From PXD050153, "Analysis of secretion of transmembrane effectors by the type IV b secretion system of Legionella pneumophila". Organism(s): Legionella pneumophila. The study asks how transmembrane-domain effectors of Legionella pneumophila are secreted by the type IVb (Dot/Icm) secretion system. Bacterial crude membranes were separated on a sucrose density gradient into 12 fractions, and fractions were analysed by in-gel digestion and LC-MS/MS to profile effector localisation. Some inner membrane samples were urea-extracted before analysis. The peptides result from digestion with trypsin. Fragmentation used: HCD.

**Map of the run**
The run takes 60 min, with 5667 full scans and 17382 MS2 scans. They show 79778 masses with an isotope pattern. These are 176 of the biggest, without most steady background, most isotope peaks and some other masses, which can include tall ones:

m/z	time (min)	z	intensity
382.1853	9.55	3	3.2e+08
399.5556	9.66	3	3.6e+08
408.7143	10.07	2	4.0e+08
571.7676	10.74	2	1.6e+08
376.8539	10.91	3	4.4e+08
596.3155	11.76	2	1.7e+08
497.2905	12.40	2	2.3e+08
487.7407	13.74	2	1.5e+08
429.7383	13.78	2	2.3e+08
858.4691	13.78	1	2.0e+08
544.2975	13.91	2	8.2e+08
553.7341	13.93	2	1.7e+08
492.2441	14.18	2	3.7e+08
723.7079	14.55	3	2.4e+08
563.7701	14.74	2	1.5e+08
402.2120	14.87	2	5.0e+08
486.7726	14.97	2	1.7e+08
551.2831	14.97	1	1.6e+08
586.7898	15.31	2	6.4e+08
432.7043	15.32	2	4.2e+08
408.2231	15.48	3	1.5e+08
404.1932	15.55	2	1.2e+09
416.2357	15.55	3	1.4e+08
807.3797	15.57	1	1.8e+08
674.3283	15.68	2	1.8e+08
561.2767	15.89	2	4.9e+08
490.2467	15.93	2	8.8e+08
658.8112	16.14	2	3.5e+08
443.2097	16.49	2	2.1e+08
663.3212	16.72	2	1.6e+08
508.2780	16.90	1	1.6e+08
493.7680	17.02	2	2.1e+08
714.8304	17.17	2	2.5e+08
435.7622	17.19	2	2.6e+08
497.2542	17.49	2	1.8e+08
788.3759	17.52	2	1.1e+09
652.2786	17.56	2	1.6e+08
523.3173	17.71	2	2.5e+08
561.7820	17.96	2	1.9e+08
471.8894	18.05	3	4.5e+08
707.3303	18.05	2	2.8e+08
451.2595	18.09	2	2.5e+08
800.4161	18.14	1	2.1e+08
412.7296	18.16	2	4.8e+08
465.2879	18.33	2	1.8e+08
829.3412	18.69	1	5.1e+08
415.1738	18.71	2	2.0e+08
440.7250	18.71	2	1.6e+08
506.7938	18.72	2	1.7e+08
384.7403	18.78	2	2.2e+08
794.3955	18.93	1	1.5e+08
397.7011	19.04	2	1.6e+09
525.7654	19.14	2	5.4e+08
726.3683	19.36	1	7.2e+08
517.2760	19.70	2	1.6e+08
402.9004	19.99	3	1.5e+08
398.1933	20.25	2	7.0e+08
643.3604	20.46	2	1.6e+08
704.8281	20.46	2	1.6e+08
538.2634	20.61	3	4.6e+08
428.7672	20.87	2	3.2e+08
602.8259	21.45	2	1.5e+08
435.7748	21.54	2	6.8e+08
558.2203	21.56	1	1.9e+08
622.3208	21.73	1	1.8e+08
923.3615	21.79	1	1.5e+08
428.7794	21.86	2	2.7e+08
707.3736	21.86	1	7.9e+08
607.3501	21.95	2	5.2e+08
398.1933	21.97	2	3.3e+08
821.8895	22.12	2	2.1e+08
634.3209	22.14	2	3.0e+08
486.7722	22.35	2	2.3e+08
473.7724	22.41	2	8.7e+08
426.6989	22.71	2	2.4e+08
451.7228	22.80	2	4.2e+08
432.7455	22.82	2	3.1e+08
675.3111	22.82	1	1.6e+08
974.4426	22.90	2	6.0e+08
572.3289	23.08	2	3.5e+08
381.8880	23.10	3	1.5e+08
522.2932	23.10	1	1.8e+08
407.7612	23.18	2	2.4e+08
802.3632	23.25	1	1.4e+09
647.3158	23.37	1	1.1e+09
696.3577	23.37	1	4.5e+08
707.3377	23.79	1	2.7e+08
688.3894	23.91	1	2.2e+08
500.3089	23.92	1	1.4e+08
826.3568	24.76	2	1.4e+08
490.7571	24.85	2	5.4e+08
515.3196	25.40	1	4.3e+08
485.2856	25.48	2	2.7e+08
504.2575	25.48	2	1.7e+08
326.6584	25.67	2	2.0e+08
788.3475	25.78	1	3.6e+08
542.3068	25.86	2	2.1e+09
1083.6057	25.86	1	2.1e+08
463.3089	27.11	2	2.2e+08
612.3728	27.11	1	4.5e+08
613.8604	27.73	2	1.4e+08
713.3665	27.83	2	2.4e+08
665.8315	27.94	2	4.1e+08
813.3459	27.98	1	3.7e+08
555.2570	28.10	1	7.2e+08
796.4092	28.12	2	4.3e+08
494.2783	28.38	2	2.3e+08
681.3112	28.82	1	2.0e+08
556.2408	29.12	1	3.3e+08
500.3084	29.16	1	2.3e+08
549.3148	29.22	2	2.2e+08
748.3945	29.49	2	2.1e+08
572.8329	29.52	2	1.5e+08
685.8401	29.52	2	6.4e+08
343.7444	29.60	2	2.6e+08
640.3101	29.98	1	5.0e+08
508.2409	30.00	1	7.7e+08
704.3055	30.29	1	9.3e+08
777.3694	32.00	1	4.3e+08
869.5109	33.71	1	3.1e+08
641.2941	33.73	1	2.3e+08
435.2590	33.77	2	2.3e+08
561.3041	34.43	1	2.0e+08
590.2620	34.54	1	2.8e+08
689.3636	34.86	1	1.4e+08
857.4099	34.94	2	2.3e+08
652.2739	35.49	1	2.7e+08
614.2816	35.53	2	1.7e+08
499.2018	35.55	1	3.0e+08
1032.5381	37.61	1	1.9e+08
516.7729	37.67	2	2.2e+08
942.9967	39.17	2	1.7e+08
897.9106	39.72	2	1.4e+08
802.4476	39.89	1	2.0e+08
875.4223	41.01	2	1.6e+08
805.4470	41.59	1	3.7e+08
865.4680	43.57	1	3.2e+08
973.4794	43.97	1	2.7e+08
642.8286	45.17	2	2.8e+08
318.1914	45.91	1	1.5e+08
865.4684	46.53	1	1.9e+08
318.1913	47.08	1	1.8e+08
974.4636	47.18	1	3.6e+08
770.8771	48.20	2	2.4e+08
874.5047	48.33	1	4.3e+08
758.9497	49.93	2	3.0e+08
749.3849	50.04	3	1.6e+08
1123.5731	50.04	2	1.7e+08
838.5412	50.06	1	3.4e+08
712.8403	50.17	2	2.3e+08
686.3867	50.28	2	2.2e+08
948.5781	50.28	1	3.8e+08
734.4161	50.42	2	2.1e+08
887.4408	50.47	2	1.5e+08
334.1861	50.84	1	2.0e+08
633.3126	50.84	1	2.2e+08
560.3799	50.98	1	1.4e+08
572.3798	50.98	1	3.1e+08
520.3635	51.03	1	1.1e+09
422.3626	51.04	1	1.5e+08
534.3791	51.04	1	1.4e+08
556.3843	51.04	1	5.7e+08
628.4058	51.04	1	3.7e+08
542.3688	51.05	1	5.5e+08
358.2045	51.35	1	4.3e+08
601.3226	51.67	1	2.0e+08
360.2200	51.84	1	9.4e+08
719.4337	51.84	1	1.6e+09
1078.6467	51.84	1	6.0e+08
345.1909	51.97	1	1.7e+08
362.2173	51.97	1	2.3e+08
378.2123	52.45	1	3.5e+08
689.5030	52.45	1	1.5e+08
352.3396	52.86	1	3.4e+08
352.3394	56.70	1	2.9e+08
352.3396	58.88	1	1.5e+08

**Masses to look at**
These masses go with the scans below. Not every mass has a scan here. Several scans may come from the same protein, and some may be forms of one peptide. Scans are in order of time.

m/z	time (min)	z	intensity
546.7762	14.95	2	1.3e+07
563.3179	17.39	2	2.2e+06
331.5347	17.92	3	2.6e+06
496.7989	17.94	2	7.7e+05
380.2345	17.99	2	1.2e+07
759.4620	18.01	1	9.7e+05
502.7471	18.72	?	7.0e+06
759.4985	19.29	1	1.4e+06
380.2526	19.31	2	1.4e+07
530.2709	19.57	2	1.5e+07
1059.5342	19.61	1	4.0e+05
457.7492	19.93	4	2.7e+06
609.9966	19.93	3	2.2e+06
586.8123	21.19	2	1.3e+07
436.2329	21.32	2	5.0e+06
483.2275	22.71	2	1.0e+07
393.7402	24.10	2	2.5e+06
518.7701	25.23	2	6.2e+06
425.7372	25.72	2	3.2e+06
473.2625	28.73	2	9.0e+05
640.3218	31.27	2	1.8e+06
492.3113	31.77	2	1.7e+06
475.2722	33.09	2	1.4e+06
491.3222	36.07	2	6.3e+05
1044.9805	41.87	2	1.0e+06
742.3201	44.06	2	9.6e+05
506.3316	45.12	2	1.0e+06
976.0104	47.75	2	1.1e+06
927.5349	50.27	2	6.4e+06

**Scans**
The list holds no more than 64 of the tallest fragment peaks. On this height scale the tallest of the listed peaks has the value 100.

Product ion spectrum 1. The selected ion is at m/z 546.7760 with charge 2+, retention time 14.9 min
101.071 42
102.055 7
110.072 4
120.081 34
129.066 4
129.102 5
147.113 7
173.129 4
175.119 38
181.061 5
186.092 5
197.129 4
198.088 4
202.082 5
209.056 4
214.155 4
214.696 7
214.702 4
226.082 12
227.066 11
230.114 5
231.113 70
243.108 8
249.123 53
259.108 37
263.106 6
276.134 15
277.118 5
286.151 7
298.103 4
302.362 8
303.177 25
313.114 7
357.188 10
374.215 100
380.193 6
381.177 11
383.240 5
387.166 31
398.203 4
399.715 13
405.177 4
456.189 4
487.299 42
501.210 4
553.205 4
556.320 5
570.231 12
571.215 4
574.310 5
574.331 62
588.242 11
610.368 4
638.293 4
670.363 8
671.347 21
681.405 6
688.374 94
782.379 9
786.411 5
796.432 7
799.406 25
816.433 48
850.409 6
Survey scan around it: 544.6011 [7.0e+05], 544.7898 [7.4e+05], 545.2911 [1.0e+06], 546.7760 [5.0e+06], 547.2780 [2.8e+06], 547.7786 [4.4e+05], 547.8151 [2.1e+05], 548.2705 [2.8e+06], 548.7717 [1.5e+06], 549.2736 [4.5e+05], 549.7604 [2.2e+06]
Hits:
1. EFQNSIAQR - 99%
Matched peaks: 175.119 is y1, 303.177 is y2, 374.215 is y3, 487.299 is y4, 574.331 is y5, 688.374 is y6, 816.433 is y7, 277.118 is b2, 405.177 is b3, 286.151 is y2-17, 357.188 is y3-17, 556.320 is y5-18, 670.363 is y6-18, 671.347 is y6-17, 799.406 is y7-17, 399.715 is y7-18(2+), 259.108 is b2-18, 387.166 is b3-18, 501.210 is b4-18, 588.242 is b5-18, 102.055 is a1, 249.123 is a2, 202.082 is int. NS, 243.108 is int. QN, 276.134 is int. FQ, 101.071 is imm Q, 120.081 is imm F

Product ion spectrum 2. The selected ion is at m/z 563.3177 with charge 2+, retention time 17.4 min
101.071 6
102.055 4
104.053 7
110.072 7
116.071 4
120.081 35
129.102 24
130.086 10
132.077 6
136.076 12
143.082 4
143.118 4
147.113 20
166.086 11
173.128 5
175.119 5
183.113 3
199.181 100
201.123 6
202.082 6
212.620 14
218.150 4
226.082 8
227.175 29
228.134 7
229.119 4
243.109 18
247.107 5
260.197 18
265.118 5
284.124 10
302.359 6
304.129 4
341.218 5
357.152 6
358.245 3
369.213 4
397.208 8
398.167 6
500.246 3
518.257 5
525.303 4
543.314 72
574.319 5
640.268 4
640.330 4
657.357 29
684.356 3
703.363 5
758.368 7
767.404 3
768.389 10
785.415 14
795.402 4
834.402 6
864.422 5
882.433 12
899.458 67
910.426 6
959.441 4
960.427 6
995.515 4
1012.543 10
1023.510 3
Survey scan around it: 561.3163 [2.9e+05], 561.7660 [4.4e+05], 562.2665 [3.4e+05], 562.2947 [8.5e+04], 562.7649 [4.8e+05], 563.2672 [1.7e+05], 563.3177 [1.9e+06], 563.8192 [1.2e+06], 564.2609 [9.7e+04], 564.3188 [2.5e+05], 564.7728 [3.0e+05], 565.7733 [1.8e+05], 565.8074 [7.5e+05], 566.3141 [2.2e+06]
Hits:
1. LNIQNPEVAK - 75%
Matched peaks: 147.113 is y1, 218.150 is y2, 543.314 is y5, 657.357 is y6, 785.415 is y7, 1012.543 is y9, 228.134 is b2, 341.218 is b3, 129.102 is y1-18, 130.086 is y1-17, 201.123 is y2-17, 525.303 is y5-18, 640.330 is y6-17, 767.404 is y7-18, 768.389 is y7-17, 995.515 is y9-17, 397.208 is int. PEVA, 101.071 is imm Q, 102.055 is imm E

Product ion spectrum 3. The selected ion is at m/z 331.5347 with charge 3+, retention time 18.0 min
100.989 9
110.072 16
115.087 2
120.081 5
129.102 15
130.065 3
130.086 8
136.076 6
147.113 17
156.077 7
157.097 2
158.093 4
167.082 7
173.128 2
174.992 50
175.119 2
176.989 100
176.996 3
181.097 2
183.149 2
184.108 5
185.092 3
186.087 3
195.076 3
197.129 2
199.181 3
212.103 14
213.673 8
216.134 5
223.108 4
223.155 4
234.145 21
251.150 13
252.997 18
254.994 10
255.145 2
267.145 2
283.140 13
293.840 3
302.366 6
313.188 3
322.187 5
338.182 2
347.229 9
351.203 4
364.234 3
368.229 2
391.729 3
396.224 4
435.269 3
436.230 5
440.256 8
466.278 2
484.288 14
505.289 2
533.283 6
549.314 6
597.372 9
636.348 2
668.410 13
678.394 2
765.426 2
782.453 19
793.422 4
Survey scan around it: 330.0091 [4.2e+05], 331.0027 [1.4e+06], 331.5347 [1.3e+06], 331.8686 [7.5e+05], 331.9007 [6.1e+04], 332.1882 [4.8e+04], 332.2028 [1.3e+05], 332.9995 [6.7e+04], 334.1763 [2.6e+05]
Hits:
1. IPNAIHLSK - 99%
Matched peaks: 147.113 is y1, 234.145 is y2, 347.229 is y3, 484.288 is y4, 597.372 is y5, 668.410 is y6, 782.453 is y7, 391.729 is y7(2+), 440.256 is y8(2+), 293.840 is y8(3+), 396.224 is b4, 129.102 is y1-18, 130.086 is y1-17, 216.134 is y2-18, 466.278 is y4-18, 765.426 is y7-17, 183.149 is a2, 368.229 is a4, 283.140 is int. PNA, 322.187 is int. AIH, 338.182 is int. HLS, 364.234 is int. IHL, 435.269 is int. AIHL, 436.230 is int. NAIH, 533.283 is int. PNAIH, 110.072 is imm H

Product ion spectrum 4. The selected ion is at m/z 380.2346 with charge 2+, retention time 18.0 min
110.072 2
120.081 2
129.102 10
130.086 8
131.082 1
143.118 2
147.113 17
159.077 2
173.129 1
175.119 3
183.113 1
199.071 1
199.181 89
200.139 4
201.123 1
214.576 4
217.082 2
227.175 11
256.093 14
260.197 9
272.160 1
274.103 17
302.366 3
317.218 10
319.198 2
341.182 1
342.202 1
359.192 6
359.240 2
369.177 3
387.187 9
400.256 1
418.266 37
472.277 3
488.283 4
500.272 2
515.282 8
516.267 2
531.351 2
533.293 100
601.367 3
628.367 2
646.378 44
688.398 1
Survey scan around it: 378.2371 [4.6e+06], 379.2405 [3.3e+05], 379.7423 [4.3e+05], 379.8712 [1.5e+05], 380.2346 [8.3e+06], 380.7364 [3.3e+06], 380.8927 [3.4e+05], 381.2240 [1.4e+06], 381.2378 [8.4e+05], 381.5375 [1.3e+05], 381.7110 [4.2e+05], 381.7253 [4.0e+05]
Hits:
1. LIDTGLK - 95%
Matched peaks: 147.113 is y1, 260.197 is y2, 317.218 is y3, 418.266 is y4, 533.293 is y5, 646.378 is y6, 227.175 is b2, 342.202 is b3, 500.272 is b5, 129.102 is y1-18, 130.086 is y1-17, 400.256 is y4-18, 201.123 is y4-17(2+), 515.282 is y5-18, 516.267 is y5-17, 628.367 is y6-18, 199.181 is a2, 472.277 is a5, 131.082 is int. TG-28, 159.077 is int. TG, 199.071 is int. DT-18, 217.082 is int. DT, 256.093 is int. DTG-18, 272.160 is int. TGL, 274.103 is int. DTG, 387.187 is int. IDTG

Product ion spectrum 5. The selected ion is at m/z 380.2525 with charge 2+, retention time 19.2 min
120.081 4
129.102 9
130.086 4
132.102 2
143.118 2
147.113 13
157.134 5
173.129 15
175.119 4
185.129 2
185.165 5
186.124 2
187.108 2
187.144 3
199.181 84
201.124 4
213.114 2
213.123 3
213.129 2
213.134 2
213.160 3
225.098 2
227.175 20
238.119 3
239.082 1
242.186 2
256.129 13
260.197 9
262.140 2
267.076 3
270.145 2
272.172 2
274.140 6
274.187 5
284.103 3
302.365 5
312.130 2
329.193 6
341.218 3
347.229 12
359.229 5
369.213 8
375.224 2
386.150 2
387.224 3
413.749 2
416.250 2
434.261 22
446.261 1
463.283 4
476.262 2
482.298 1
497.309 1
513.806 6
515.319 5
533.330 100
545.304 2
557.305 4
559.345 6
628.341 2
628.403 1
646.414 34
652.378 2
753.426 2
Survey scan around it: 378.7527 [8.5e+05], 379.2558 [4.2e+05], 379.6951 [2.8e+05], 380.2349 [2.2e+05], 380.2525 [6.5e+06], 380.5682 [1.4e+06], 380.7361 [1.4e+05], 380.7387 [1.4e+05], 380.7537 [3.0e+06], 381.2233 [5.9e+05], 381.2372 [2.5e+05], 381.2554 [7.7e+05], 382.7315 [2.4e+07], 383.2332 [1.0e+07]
Hits:
1. IIVSSLK - 99%
Matched peaks: 147.113 is y1, 260.197 is y2, 347.229 is y3, 434.261 is y4, 533.330 is y5, 646.414 is y6, 227.175 is b2, 129.102 is y1-18, 130.086 is y1-17, 242.186 is y2-18, 416.250 is y4-18, 515.319 is y5-18, 628.403 is y6-18, 482.298 is b5-18, 199.181 is a2, 173.129 is int. SL-28, 185.165 is int. IV-28, 187.108 is int. VS, 201.124 is int. SL, 213.160 is int. IV, 256.129 is int. VSS-18, 274.140 is int. VSS, 387.224 is int. IVSS

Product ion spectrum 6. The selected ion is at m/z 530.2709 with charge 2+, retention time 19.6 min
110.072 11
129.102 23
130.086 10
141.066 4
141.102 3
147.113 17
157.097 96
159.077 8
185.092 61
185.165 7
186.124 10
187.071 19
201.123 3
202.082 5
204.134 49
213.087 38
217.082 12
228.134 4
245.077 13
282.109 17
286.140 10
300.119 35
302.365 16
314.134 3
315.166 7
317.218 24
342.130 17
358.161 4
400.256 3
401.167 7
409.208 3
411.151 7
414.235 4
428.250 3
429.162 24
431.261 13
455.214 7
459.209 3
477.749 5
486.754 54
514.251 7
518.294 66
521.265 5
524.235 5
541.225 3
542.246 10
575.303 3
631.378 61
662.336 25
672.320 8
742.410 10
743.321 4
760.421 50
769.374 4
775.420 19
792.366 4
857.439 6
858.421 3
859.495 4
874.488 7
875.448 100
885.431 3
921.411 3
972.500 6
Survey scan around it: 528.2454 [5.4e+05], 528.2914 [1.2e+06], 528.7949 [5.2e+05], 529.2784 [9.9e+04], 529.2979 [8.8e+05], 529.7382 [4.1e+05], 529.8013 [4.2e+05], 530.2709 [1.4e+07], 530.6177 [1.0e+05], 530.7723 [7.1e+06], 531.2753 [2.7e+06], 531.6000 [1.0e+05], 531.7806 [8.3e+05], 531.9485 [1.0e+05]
Hits:
1. SPDELSNLGK - 99%
Matched peaks: 147.113 is y1, 204.134 is y2, 317.218 is y3, 431.261 is y4, 518.294 is y5, 631.378 is y6, 760.421 is y7, 875.448 is y8, 972.500 is y9, 486.754 is y9(2+), 185.092 is b2, 300.119 is b3, 429.162 is b4, 542.246 is b5, 743.321 is b7, 129.102 is y1-18, 130.086 is y1-17, 186.124 is y2-18, 414.235 is y4-17, 742.410 is y7-18, 857.439 is y8-18, 858.421 is y8-17, 477.749 is y9-18(2+), 282.109 is b3-18, 411.151 is b4-18, 524.235 is b5-18, 157.097 is a2, 401.167 is a4, 514.251 is a5, 521.265 is p-18(2+), 201.123 is int. LS, 202.082 is int. SN, 213.087 is int. PD, 217.082 is int. DE-28, 228.134 is int. NL, 245.077 is int. DE, 315.166 is int. LSN, 342.130 is int. PDE, 358.161 is int. DEL, 428.250 is int. LSNL, 455.214 is int. PDEL

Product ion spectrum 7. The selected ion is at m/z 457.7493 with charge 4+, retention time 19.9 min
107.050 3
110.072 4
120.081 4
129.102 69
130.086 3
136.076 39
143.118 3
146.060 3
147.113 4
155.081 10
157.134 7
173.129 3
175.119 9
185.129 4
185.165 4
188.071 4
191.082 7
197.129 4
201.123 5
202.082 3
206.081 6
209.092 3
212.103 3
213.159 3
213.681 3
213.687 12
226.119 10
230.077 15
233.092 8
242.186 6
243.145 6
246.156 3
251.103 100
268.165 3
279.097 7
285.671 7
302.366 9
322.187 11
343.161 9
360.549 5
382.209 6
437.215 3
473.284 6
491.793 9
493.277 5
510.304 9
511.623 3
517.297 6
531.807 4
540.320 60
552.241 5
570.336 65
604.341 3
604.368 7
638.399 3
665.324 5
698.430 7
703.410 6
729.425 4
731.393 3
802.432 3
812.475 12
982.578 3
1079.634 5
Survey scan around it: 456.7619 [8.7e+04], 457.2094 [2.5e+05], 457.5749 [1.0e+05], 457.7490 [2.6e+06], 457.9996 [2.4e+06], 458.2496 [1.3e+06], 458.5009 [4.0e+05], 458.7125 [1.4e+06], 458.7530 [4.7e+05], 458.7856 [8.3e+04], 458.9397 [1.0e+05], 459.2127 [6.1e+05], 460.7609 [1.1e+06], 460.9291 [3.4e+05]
Hits:
1. DYNDLKPGINKPNIAR - 99%
Matched peaks: 175.119 is y1, 246.156 is y2, 473.284 is y4, 570.336 is y5, 285.671 is y5(2+), 698.430 is y6, 812.475 is y7, 982.578 is y9, 491.793 is y9(2+), 1079.634 is y10, 540.320 is y10(2+), 360.549 is y10(3+), 604.368 is y11(2+), 517.297 is y14(3+), 279.097 is b2, 531.807 is y10-17(2+), 251.103 is a2, 155.081 is int. PG, 157.134 is int. IA-28, 185.129 is int. IA, 202.082 is int. ND-28, 212.103 is int. PN, 230.077 is int. ND, 242.186 is int. LK, 243.145 is int. NK, 268.165 is int. PGI, 343.161 is int. NDL, 382.209 is int. PGIN, 510.304 is int. PGINK, 136.076 is imm Y

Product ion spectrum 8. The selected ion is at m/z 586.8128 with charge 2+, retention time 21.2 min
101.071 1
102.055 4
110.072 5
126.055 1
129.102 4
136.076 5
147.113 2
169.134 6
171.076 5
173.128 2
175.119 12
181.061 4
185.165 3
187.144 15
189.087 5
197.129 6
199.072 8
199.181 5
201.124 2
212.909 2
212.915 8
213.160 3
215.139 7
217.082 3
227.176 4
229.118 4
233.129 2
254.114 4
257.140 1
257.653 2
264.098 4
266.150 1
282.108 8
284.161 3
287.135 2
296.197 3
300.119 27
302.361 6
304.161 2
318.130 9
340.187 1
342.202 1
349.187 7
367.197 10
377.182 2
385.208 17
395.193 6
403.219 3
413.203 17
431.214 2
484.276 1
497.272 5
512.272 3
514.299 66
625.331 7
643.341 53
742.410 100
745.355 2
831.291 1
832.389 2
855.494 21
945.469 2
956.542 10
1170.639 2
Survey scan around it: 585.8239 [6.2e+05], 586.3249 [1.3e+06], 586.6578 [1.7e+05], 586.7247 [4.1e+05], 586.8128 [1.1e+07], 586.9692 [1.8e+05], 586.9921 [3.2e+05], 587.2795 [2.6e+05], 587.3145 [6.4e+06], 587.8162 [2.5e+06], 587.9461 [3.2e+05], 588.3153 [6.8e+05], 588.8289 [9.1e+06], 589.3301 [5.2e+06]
Hits:
1. ESTIVEPIER - 99%
Matched peaks: 175.119 is y1, 304.161 is y2, 514.299 is y4, 643.341 is y5, 742.410 is y6, 855.494 is y7, 956.542 is y8, 217.082 is b2, 318.130 is b3, 431.214 is b4, 287.135 is y2-17, 497.272 is y4-17, 625.331 is y5-18, 199.072 is b2-18, 300.119 is b3-18, 413.203 is b4-18, 512.272 is b5-18, 102.055 is a1, 189.087 is a2, 403.219 is a4, 185.165 is int. IV-28, 187.144 is int. TI-28, 197.129 is int. TI-18, 201.124 is int. VE-28, 213.160 is int. IV, 215.139 is int. TI, 229.118 is int. VE, 340.187 is int. EPI, 342.202 is int. IVE

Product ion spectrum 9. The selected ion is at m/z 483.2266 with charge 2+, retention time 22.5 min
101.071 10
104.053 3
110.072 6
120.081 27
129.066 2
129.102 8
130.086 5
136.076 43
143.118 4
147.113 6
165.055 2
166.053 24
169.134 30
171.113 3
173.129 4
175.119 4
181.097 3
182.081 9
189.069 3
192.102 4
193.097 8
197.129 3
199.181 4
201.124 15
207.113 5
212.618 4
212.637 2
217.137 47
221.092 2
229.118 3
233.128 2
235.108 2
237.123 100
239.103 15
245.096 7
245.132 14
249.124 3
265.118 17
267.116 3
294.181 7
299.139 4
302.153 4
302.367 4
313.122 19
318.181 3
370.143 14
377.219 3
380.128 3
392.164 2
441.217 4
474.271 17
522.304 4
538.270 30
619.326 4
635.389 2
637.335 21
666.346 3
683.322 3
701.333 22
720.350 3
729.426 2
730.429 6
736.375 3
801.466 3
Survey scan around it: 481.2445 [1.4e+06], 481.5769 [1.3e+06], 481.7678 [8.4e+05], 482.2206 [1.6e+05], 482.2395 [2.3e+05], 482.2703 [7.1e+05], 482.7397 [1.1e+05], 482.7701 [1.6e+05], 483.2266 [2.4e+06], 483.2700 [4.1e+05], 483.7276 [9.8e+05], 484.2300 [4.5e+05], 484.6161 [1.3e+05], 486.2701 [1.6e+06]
Hits:
1. TYYPM[+15.9949]FK - 99%
Matched peaks: 147.113 is y1, 294.181 is y2, 441.217 is y3, 538.270 is y4, 701.333 is y5, 265.118 is b2, 129.102 is y1-18, 130.086 is y1-17, 377.219 is y3-64, 474.271 is y4-64, 637.335 is y5-64, 237.123 is a2, 245.096 is int. PM[+15.9949], 392.164 is int. PM[+15.9949]F, 104.053 is imm M, 120.081 is imm F, 136.076 is imm Y

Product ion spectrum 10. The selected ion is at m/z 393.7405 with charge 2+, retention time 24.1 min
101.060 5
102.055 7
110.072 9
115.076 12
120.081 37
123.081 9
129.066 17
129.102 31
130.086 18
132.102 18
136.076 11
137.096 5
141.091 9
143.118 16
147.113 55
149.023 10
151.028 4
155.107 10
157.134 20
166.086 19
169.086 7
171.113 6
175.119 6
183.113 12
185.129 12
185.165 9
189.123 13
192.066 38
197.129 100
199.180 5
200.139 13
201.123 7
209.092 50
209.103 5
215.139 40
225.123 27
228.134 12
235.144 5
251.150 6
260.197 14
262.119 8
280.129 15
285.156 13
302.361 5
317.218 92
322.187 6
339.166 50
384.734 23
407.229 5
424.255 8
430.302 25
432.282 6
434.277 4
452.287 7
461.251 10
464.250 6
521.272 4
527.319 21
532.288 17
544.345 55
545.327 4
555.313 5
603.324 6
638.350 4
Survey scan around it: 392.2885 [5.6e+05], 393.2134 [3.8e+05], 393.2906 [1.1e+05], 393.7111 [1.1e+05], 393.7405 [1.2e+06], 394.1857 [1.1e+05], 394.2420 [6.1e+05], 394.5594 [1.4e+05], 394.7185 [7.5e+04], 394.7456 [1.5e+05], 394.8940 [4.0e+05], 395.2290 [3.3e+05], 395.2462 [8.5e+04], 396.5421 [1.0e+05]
Hits:
1. EINIGLK - 95%
Matched peaks: 147.113 is y1, 260.197 is y2, 317.218 is y3, 430.302 is y4, 544.345 is y5, 129.102 is y1-18, 130.086 is y1-17, 527.319 is y5-17, 225.123 is b2-18, 339.166 is b3-18, 102.055 is a1, 215.139 is a2, 384.734 is p-18(2+), 285.156 is int. NIG

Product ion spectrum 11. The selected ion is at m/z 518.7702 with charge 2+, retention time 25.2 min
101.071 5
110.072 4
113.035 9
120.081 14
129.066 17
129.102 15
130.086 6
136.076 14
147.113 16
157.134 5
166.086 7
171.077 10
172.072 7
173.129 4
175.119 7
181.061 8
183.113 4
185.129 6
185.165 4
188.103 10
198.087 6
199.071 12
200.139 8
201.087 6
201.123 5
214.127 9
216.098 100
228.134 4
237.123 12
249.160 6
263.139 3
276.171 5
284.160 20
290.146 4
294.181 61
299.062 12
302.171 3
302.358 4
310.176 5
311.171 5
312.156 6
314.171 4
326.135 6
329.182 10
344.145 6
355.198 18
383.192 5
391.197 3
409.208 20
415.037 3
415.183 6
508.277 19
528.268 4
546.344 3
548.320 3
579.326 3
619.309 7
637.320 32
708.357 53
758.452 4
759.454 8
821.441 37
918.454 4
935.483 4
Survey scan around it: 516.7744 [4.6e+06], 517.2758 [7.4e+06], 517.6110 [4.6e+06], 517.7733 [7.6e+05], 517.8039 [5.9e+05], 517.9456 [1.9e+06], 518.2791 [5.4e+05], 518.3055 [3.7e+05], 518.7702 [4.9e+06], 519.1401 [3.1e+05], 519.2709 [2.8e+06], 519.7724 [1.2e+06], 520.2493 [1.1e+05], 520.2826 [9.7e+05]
Hits:
1. TNLAEVDFK - 99%
Matched peaks: 147.113 is y1, 294.181 is y2, 409.208 is y3, 508.277 is y4, 637.320 is y5, 708.357 is y6, 821.441 is y7, 935.483 is y8, 216.098 is b2, 329.182 is b3, 129.102 is y1-18, 130.086 is y1-17, 276.171 is y2-18, 391.197 is y3-18, 619.309 is y5-18, 918.454 is y8-17, 198.087 is b2-18, 199.071 is b2-17, 311.171 is b3-18, 312.156 is b3-17, 383.192 is b4-17, 188.103 is a2, 157.134 is int. LA-28, 185.129 is int. LA, 200.139 is int. NL-28, 201.087 is int. AE, 228.134 is int. NL, 314.171 is int. LAE, 326.135 is int. EVD-18, 344.145 is int. EVD, 415.183 is int. AEVD, 120.081 is imm F

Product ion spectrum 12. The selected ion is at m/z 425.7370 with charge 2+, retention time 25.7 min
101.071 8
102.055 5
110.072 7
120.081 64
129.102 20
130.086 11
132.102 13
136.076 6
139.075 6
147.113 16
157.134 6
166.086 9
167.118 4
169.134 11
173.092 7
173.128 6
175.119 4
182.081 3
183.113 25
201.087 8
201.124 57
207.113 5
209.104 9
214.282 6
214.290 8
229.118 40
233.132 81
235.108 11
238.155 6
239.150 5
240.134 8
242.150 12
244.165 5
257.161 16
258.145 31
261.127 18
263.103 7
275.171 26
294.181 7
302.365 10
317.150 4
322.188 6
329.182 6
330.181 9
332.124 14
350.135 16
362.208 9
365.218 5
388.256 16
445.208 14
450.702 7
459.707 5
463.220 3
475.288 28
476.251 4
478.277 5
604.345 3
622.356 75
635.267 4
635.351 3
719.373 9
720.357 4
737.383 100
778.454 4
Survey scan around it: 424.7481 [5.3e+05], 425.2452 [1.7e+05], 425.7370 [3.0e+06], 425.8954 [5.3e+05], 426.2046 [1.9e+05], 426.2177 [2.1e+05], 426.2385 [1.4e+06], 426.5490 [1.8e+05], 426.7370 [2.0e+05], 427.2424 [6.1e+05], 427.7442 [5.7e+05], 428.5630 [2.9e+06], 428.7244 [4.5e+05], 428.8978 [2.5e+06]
Hits:
1. IDFSLQK - 99%
Matched peaks: 147.113 is y1, 275.171 is y2, 388.256 is y3, 475.288 is y4, 622.356 is y5, 737.383 is y6, 229.118 is b2, 463.220 is b4, 129.102 is y1-18, 130.086 is y1-17, 257.161 is y2-18, 258.145 is y2-17, 604.345 is y5-18, 719.373 is y6-18, 720.357 is y6-17, 445.208 is b4-18, 201.124 is a2, 207.113 is int. FS-28, 235.108 is int. FS, 242.150 is int. LQ, 263.103 is int. DF, 329.182 is int. SLQ, 332.124 is int. DFS-18, 350.135 is int. DFS, 476.251 is int. FSLQ, 101.071 is imm Q, 120.081 is imm F

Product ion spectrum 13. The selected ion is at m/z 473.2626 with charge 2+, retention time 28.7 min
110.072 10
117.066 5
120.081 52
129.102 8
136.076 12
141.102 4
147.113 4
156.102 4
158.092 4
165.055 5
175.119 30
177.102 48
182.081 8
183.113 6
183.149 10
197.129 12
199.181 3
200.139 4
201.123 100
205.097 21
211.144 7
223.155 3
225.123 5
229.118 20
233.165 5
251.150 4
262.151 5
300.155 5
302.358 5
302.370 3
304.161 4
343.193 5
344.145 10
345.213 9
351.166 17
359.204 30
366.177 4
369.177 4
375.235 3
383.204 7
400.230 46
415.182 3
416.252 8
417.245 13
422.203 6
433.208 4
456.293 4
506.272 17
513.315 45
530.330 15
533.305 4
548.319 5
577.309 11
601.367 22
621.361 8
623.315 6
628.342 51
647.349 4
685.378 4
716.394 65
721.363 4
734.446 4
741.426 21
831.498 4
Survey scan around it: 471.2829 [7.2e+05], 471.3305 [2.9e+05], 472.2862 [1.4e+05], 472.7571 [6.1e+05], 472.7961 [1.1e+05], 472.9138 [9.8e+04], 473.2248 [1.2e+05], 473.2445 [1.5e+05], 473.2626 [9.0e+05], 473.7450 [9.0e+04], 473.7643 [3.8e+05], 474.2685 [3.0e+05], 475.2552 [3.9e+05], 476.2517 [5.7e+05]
Hits:
1. GFIDIPQR - 90%
Matched peaks: 175.119 is y1, 400.230 is y3, 513.315 is y4, 628.342 is y5, 741.426 is y6, 205.097 is b2, 433.208 is b4, 158.092 is y1-17, 383.204 is y3-17, 177.102 is a2, 120.081 is imm F

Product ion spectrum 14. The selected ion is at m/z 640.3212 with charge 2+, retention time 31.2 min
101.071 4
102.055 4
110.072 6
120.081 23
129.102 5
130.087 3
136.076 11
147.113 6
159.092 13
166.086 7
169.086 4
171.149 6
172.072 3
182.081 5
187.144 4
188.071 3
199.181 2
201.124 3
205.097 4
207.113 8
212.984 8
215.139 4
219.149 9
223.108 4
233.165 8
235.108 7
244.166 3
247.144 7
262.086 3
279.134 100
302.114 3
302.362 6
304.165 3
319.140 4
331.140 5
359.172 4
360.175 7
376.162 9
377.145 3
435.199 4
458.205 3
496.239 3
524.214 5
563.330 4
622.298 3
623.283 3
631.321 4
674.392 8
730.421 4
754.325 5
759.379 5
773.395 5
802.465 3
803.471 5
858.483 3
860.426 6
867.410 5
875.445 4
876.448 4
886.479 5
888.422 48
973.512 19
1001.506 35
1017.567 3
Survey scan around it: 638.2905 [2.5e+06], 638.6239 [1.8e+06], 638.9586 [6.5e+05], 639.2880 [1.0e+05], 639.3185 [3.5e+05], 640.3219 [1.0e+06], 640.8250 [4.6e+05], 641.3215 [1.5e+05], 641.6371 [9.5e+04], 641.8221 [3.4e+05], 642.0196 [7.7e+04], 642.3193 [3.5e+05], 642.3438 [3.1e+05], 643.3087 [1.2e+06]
Hits:
1. DYRPVQELPY - 99%
Matched peaks: 182.081 is y1, 279.134 is y2, 435.199 is b3, 631.321 is b5, 759.379 is b6, 888.422 is b7, 1001.506 is b8, 860.426 is a7, 973.512 is a8, 101.071 is imm Q, 102.055 is imm E, 136.076 is imm Y

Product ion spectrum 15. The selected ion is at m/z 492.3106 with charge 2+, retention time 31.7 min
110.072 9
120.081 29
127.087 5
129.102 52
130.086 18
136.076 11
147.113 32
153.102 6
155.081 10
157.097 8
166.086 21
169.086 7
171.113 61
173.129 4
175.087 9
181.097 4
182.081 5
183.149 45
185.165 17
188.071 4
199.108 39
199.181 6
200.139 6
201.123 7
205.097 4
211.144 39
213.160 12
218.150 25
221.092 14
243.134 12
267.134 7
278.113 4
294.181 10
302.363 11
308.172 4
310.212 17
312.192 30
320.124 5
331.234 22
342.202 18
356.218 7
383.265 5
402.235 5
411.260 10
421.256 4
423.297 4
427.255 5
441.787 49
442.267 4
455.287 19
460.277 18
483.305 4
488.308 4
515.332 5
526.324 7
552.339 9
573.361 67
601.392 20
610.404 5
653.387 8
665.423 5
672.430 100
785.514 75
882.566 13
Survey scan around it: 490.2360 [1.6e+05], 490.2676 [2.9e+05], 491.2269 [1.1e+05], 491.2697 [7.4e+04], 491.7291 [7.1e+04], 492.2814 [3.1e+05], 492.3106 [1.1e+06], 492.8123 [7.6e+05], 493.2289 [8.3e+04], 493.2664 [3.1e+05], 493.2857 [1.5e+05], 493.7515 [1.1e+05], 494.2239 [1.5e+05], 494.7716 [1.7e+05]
Hits:
1. TPLVIEIAK - 99%
Matched peaks: 147.113 is y1, 218.150 is y2, 331.234 is y3, 460.277 is y4, 573.361 is y5, 672.430 is y6, 785.514 is y7, 882.566 is y8, 441.787 is y8(2+), 199.108 is b2, 312.192 is b3, 411.260 is b4, 653.387 is b6, 129.102 is y1-18, 130.086 is y1-17, 200.139 is y2-18, 201.123 is y2-17, 442.267 is y4-18, 181.097 is b2-18, 294.181 is b3-18, 171.113 is a2, 383.265 is a4, 483.305 is p-18(2+), 183.149 is int. PL-28, 185.165 is int. LV-28, 211.144 is int. PL, 213.160 is int. LV, 243.134 is int. IE, 310.212 is int. PLV, 342.202 is int. VIE, 356.218 is int. IEI, 423.297 is int. PLVI, 427.255 is int. IEIA, 455.287 is int. LVIE, 552.339 is int. PLVIE, 665.423 is int. PLVIEI

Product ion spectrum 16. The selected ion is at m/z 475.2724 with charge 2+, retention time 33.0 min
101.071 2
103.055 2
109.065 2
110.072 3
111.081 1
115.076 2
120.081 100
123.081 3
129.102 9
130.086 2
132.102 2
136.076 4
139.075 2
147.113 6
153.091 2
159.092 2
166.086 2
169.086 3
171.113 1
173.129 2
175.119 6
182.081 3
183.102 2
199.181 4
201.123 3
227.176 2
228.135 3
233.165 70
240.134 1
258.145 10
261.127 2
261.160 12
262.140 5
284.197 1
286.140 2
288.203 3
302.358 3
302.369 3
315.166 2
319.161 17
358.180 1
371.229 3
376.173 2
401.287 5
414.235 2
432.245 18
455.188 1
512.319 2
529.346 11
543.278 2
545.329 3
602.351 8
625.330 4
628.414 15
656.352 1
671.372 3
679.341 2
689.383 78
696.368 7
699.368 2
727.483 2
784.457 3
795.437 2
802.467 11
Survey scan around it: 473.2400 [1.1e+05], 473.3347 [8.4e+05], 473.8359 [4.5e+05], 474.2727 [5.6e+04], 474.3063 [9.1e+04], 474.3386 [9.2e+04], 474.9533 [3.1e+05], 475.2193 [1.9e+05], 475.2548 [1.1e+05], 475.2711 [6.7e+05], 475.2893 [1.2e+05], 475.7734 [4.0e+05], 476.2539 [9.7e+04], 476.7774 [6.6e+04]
Hits:
1. FLSGILGDK - 99%
Matched peaks: 147.113 is y1, 262.140 is y2, 319.161 is y3, 432.245 is y4, 545.329 is y5, 602.351 is y6, 689.383 is y7, 802.467 is y8, 261.160 is b2, 129.102 is y1-18, 130.086 is y1-17, 414.235 is y4-18, 671.372 is y7-18, 784.457 is y8-18, 233.165 is a2, 171.113 is int. GI, 173.129 is int. LS-28, 199.181 is int. IL-28, 201.123 is int. LS, 227.176 is int. IL, 240.134 is int. LSG-18, 258.145 is int. LSG, 284.197 is int. GIL, 286.140 is int. LGD, 371.229 is int. LSGI, 120.081 is imm F

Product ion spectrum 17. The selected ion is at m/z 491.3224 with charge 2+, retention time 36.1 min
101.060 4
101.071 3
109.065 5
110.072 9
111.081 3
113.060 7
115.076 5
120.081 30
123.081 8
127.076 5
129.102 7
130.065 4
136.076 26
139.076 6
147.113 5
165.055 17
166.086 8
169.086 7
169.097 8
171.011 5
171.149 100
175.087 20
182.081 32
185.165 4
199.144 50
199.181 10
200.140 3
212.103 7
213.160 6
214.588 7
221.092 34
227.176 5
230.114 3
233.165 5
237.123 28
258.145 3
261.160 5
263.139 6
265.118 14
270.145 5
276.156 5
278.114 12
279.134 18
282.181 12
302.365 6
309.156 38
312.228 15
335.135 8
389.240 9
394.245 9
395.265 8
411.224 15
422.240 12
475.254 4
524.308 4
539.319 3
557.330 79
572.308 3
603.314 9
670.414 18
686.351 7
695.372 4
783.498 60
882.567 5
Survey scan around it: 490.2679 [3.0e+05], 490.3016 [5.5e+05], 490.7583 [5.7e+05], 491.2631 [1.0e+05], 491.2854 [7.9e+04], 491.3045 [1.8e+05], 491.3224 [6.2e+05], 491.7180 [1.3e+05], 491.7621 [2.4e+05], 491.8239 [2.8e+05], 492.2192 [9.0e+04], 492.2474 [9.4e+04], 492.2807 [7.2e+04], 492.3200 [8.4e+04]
Hits:
1. VVLLPALEK - 99%
Matched peaks: 147.113 is y1, 276.156 is y2, 389.240 is y3, 557.330 is y5, 670.414 is y6, 783.498 is y7, 882.567 is y8, 199.144 is b2, 312.228 is b3, 129.102 is y1-18, 258.145 is y2-18, 539.319 is y5-18, 171.149 is a2, 169.097 is int. PA, 185.165 is int. VL-28, 199.181 is int. LL-28, 213.160 is int. VL, 227.176 is int. LL, 282.181 is int. LPA, 395.265 is int. LLPA, 411.224 is int. PALE

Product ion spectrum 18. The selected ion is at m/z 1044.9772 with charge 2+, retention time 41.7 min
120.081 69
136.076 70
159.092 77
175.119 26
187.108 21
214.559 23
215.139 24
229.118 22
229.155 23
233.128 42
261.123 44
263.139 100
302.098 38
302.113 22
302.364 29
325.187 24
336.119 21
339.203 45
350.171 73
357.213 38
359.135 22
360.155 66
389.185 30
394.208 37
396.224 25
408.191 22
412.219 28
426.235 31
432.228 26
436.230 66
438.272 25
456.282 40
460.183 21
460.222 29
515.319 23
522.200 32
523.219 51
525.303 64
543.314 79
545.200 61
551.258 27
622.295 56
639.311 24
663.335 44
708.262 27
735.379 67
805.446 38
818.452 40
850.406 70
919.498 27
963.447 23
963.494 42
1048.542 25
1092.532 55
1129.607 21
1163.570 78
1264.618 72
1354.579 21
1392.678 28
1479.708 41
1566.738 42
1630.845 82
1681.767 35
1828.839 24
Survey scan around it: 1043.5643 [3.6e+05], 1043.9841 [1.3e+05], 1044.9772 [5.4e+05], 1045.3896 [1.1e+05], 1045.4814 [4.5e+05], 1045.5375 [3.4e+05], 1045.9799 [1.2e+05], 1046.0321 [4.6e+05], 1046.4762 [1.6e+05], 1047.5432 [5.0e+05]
Hits:
1. YPFDSSQTAEIDIADFNR - 99%
Matched peaks: 175.119 is y1, 436.230 is y3, 551.258 is y4, 622.295 is y5, 735.379 is y6, 850.406 is y7, 963.494 is y8, 1092.532 is y9, 1163.570 is y10, 1264.618 is y11, 1392.678 is y12, 1479.708 is y13, 1566.738 is y14, 1681.767 is y15, 1828.839 is y16, 963.447 is y17(2+), 261.123 is b2, 408.191 is b3, 523.219 is b4, 1354.579 is b12, 233.128 is a2, 229.118 is int. ID, 360.155 is int. PFD, 120.081 is imm F, 136.076 is imm Y

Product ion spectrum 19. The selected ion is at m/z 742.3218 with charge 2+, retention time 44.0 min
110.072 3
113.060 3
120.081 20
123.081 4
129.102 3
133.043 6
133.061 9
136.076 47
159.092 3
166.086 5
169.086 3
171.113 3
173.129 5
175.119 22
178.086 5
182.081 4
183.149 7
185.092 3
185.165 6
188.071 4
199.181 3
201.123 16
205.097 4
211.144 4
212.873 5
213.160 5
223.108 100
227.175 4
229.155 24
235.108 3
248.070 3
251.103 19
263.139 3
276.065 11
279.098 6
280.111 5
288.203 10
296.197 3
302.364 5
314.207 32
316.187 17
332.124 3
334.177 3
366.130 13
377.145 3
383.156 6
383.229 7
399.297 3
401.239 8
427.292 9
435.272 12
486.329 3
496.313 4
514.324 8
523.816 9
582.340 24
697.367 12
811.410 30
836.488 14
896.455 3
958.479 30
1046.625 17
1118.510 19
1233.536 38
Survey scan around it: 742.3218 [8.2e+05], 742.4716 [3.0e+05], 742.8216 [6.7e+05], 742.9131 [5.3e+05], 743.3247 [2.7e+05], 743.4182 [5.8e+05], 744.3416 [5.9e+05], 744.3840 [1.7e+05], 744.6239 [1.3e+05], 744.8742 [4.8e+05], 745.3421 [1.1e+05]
Hits:
1. SYDC[+57.0215]FNDFFIR - 99%
Matched peaks: 175.119 is y1, 288.203 is y2, 435.272 is y3, 582.340 is y4, 697.367 is y5, 811.410 is y6, 958.479 is y7, 1118.510 is y8, 1233.536 is y9, 251.103 is b2, 366.130 is b3, 223.108 is a2, 248.070 is int. DC[+57.0215]-28, 276.065 is int. DC[+57.0215], 279.098 is int. YD, 377.145 is int. FND, 120.081 is imm F, 133.043 is imm C(cam), 136.076 is imm Y

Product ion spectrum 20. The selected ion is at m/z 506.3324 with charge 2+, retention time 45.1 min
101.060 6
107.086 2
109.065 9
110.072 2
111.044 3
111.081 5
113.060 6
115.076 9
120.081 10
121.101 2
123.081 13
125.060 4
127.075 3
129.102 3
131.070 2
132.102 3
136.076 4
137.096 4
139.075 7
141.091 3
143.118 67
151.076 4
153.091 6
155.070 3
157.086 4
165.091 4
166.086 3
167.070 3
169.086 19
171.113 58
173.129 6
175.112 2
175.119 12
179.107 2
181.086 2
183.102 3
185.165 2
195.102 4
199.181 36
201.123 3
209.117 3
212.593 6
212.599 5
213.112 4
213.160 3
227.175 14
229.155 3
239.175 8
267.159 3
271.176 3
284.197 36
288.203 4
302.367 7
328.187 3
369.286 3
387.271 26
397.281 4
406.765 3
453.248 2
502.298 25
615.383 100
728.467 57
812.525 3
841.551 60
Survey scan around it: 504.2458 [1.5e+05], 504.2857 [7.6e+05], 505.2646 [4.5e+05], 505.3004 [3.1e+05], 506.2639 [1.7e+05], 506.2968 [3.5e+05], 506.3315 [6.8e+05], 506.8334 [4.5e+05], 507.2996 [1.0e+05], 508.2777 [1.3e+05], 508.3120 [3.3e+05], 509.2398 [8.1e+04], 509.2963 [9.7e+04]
Hits:
1. AVLIIDVLR - 90%
Matched peaks: 175.119 is y1, 288.203 is y2, 387.271 is y3, 502.298 is y4, 615.383 is y5, 728.467 is y6, 841.551 is y7, 171.113 is b2, 284.197 is b3, 397.281 is b4, 271.176 is y2-17, 143.118 is a2, 369.286 is a4, 185.165 is int. VL-28, 199.181 is int. LI-28, 213.160 is int. VL, 227.175 is int. LI, 328.187 is int. IDV

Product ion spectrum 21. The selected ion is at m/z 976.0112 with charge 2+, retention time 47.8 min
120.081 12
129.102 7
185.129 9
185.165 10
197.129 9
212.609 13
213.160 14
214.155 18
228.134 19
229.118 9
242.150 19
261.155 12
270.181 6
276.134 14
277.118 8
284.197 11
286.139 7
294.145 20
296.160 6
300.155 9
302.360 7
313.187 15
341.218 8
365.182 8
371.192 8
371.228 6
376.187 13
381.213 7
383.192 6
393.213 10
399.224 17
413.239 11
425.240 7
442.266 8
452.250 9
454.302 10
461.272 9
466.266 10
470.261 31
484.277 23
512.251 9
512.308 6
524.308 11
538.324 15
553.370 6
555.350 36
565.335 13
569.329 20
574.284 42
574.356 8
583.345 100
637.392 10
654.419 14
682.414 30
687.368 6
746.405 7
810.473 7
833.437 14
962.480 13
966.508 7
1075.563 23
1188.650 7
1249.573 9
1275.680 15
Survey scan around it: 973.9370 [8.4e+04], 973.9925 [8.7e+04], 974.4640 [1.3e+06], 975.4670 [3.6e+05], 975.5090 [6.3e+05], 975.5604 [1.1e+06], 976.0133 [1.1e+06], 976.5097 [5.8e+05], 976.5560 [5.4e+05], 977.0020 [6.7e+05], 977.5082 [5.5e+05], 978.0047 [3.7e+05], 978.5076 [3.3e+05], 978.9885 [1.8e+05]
Hits:
1. QLASFQSILESGDLSINK selected as M+1 - 85%
2. QLASFQ[+0.9840]SILESGDLSINK - 15%
Matched peaks (first sequence): 261.155 is y2, 461.272 is y4, 574.356 is y5, 746.405 is y7, 833.437 is y8, 962.480 is y9, 1075.563 is y10, 1188.650 is y11, 1275.680 is y12, 242.150 is b2, 313.187 is b3, 129.102 is y1-18, 296.160 is b3-17, 383.192 is b4-17, 214.155 is a2, 966.508 is p-18(2+), 286.139 is int. GDL, 442.266 is int. QSIL, 120.081 is imm F

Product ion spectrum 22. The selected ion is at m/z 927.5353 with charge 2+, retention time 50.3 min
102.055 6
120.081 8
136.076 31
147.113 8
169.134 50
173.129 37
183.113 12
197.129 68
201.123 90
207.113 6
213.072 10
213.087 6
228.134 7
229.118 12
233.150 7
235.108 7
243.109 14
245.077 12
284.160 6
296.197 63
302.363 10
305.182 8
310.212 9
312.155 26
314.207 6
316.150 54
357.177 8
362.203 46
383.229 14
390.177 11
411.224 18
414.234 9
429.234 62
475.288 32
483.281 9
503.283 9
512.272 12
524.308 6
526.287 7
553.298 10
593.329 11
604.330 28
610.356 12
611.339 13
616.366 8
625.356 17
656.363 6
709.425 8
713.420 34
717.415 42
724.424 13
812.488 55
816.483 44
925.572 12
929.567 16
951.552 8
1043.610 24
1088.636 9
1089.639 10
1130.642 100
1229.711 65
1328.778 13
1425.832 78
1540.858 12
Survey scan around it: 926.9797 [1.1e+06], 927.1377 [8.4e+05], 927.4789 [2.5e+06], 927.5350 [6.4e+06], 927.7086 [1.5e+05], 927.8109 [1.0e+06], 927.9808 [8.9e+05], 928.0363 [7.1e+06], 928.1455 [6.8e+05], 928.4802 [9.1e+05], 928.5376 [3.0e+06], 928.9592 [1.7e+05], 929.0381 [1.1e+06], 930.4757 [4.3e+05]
Hits:
1. ISLDPVVSNLVLEIGGTK - 99%
Matched peaks: 147.113 is y1, 305.182 is y3, 362.203 is y4, 475.288 is y5, 604.330 is y6, 717.415 is y7, 816.483 is y8, 929.567 is y9, 1043.610 is y10, 1130.642 is y11, 1229.711 is y12, 1328.778 is y13, 1425.832 is y14, 713.420 is y14(2+), 1540.858 is y15, 201.123 is b2, 314.207 is b3, 429.234 is b4, 526.287 is b5, 625.356 is b6, 724.424 is b7, 183.113 is b2-18, 296.197 is b3-18, 411.224 is b4-18, 173.129 is a2, 169.134 is int. PV-28, 197.129 is int. PV, 213.087 is int. DP, 228.134 is int. NL, 229.118 is int. LD, 312.155 is int. DPV, 316.150 is int. SLD, 357.177 is int. EIGG, 383.229 is int. PVVS, 414.234 is int. VSNL, 610.356 is int. PVVSNL, 102.055 is imm E

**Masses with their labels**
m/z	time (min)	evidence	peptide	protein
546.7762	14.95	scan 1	EFQNSIAQR	icmF
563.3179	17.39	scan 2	LNIQNPEVAK (uncertain)	-
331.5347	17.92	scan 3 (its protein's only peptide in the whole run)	IPNAIHLSK	Sulfurtransferase (A0AAN5KNC7) (rests on one peptide)
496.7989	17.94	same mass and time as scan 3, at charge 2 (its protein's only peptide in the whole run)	IPNAIHLSK	Sulfurtransferase (A0AAN5KNC7) (rests on one peptide)
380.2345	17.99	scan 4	LIDTGLK	TolC family protein (A0AAP3HG09)
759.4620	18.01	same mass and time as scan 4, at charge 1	LIDTGLK	TolC family protein (A0AAP3HG09)
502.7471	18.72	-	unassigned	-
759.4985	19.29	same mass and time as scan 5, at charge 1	IIVSSLK	dotL
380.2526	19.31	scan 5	IIVSSLK	dotL
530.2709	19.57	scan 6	SPDELSNLGK	dotL
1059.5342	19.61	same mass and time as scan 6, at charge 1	SPDELSNLGK	dotL
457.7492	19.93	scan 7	DYNDLKPGINKPNIAR	dotL
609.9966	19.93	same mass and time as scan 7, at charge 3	DYNDLKPGINKPNIAR	dotL
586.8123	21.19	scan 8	ESTIVEPIER	dotL
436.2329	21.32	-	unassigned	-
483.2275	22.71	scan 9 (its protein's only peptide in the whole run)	TYYPM[+15.9949]FK	pcsA (rests on one peptide)
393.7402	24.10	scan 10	EINIGLK	TolC family protein (A0AAP3HG09)
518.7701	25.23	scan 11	TNLAEVDFK	dotL
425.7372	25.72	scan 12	IDFSLQK	icmF
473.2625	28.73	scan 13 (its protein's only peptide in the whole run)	GFIDIPQR	ybhS (rests on one peptide)
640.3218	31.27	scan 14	DYRPVQELPY	TolC family protein (A0AAP3HG09)
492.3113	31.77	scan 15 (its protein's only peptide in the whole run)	TPLVIEIAK	lpxK (rests on one peptide)
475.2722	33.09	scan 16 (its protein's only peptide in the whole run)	FLSGILGDK	MFS transporter (A0AAN5Q167) (rests on one peptide)
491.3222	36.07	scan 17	VVLLPALEK	dotL
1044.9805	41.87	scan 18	YPFDSSQTAEIDIADFNR	icmF
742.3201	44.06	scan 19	SYDC[+57.0215]FNDFFIR	psd
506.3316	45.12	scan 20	AVLIIDVLR	-
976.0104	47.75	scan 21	QLASFQSILESGDLSINK selected as M+1	dotL
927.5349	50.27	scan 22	ISLDPVVSNLVLEIGGTK	icmF

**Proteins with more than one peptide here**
- Scans 1, 12, 18 and 22: 4 peptides of IcmF protein (icmF, O54529). These scans cover residues 756-782 and 849-873 of its 973 residues.
- Scans 4, 10 and 14: 3 peptides of TolC family protein (O6C86_13570, A0AAP3HG09). These scans cover residues 44-53, 68-74 and 199-205 of its 450 residues.
- Scans 5, 6, 7, 8, 11, 17 and 21: 7 peptides of Type 4 coupling protein DotL (dotL, Q5ZYC6). These scans cover residues 88-103, 360-368, 378-403, 604-621 and 637-646 of its 783 residues.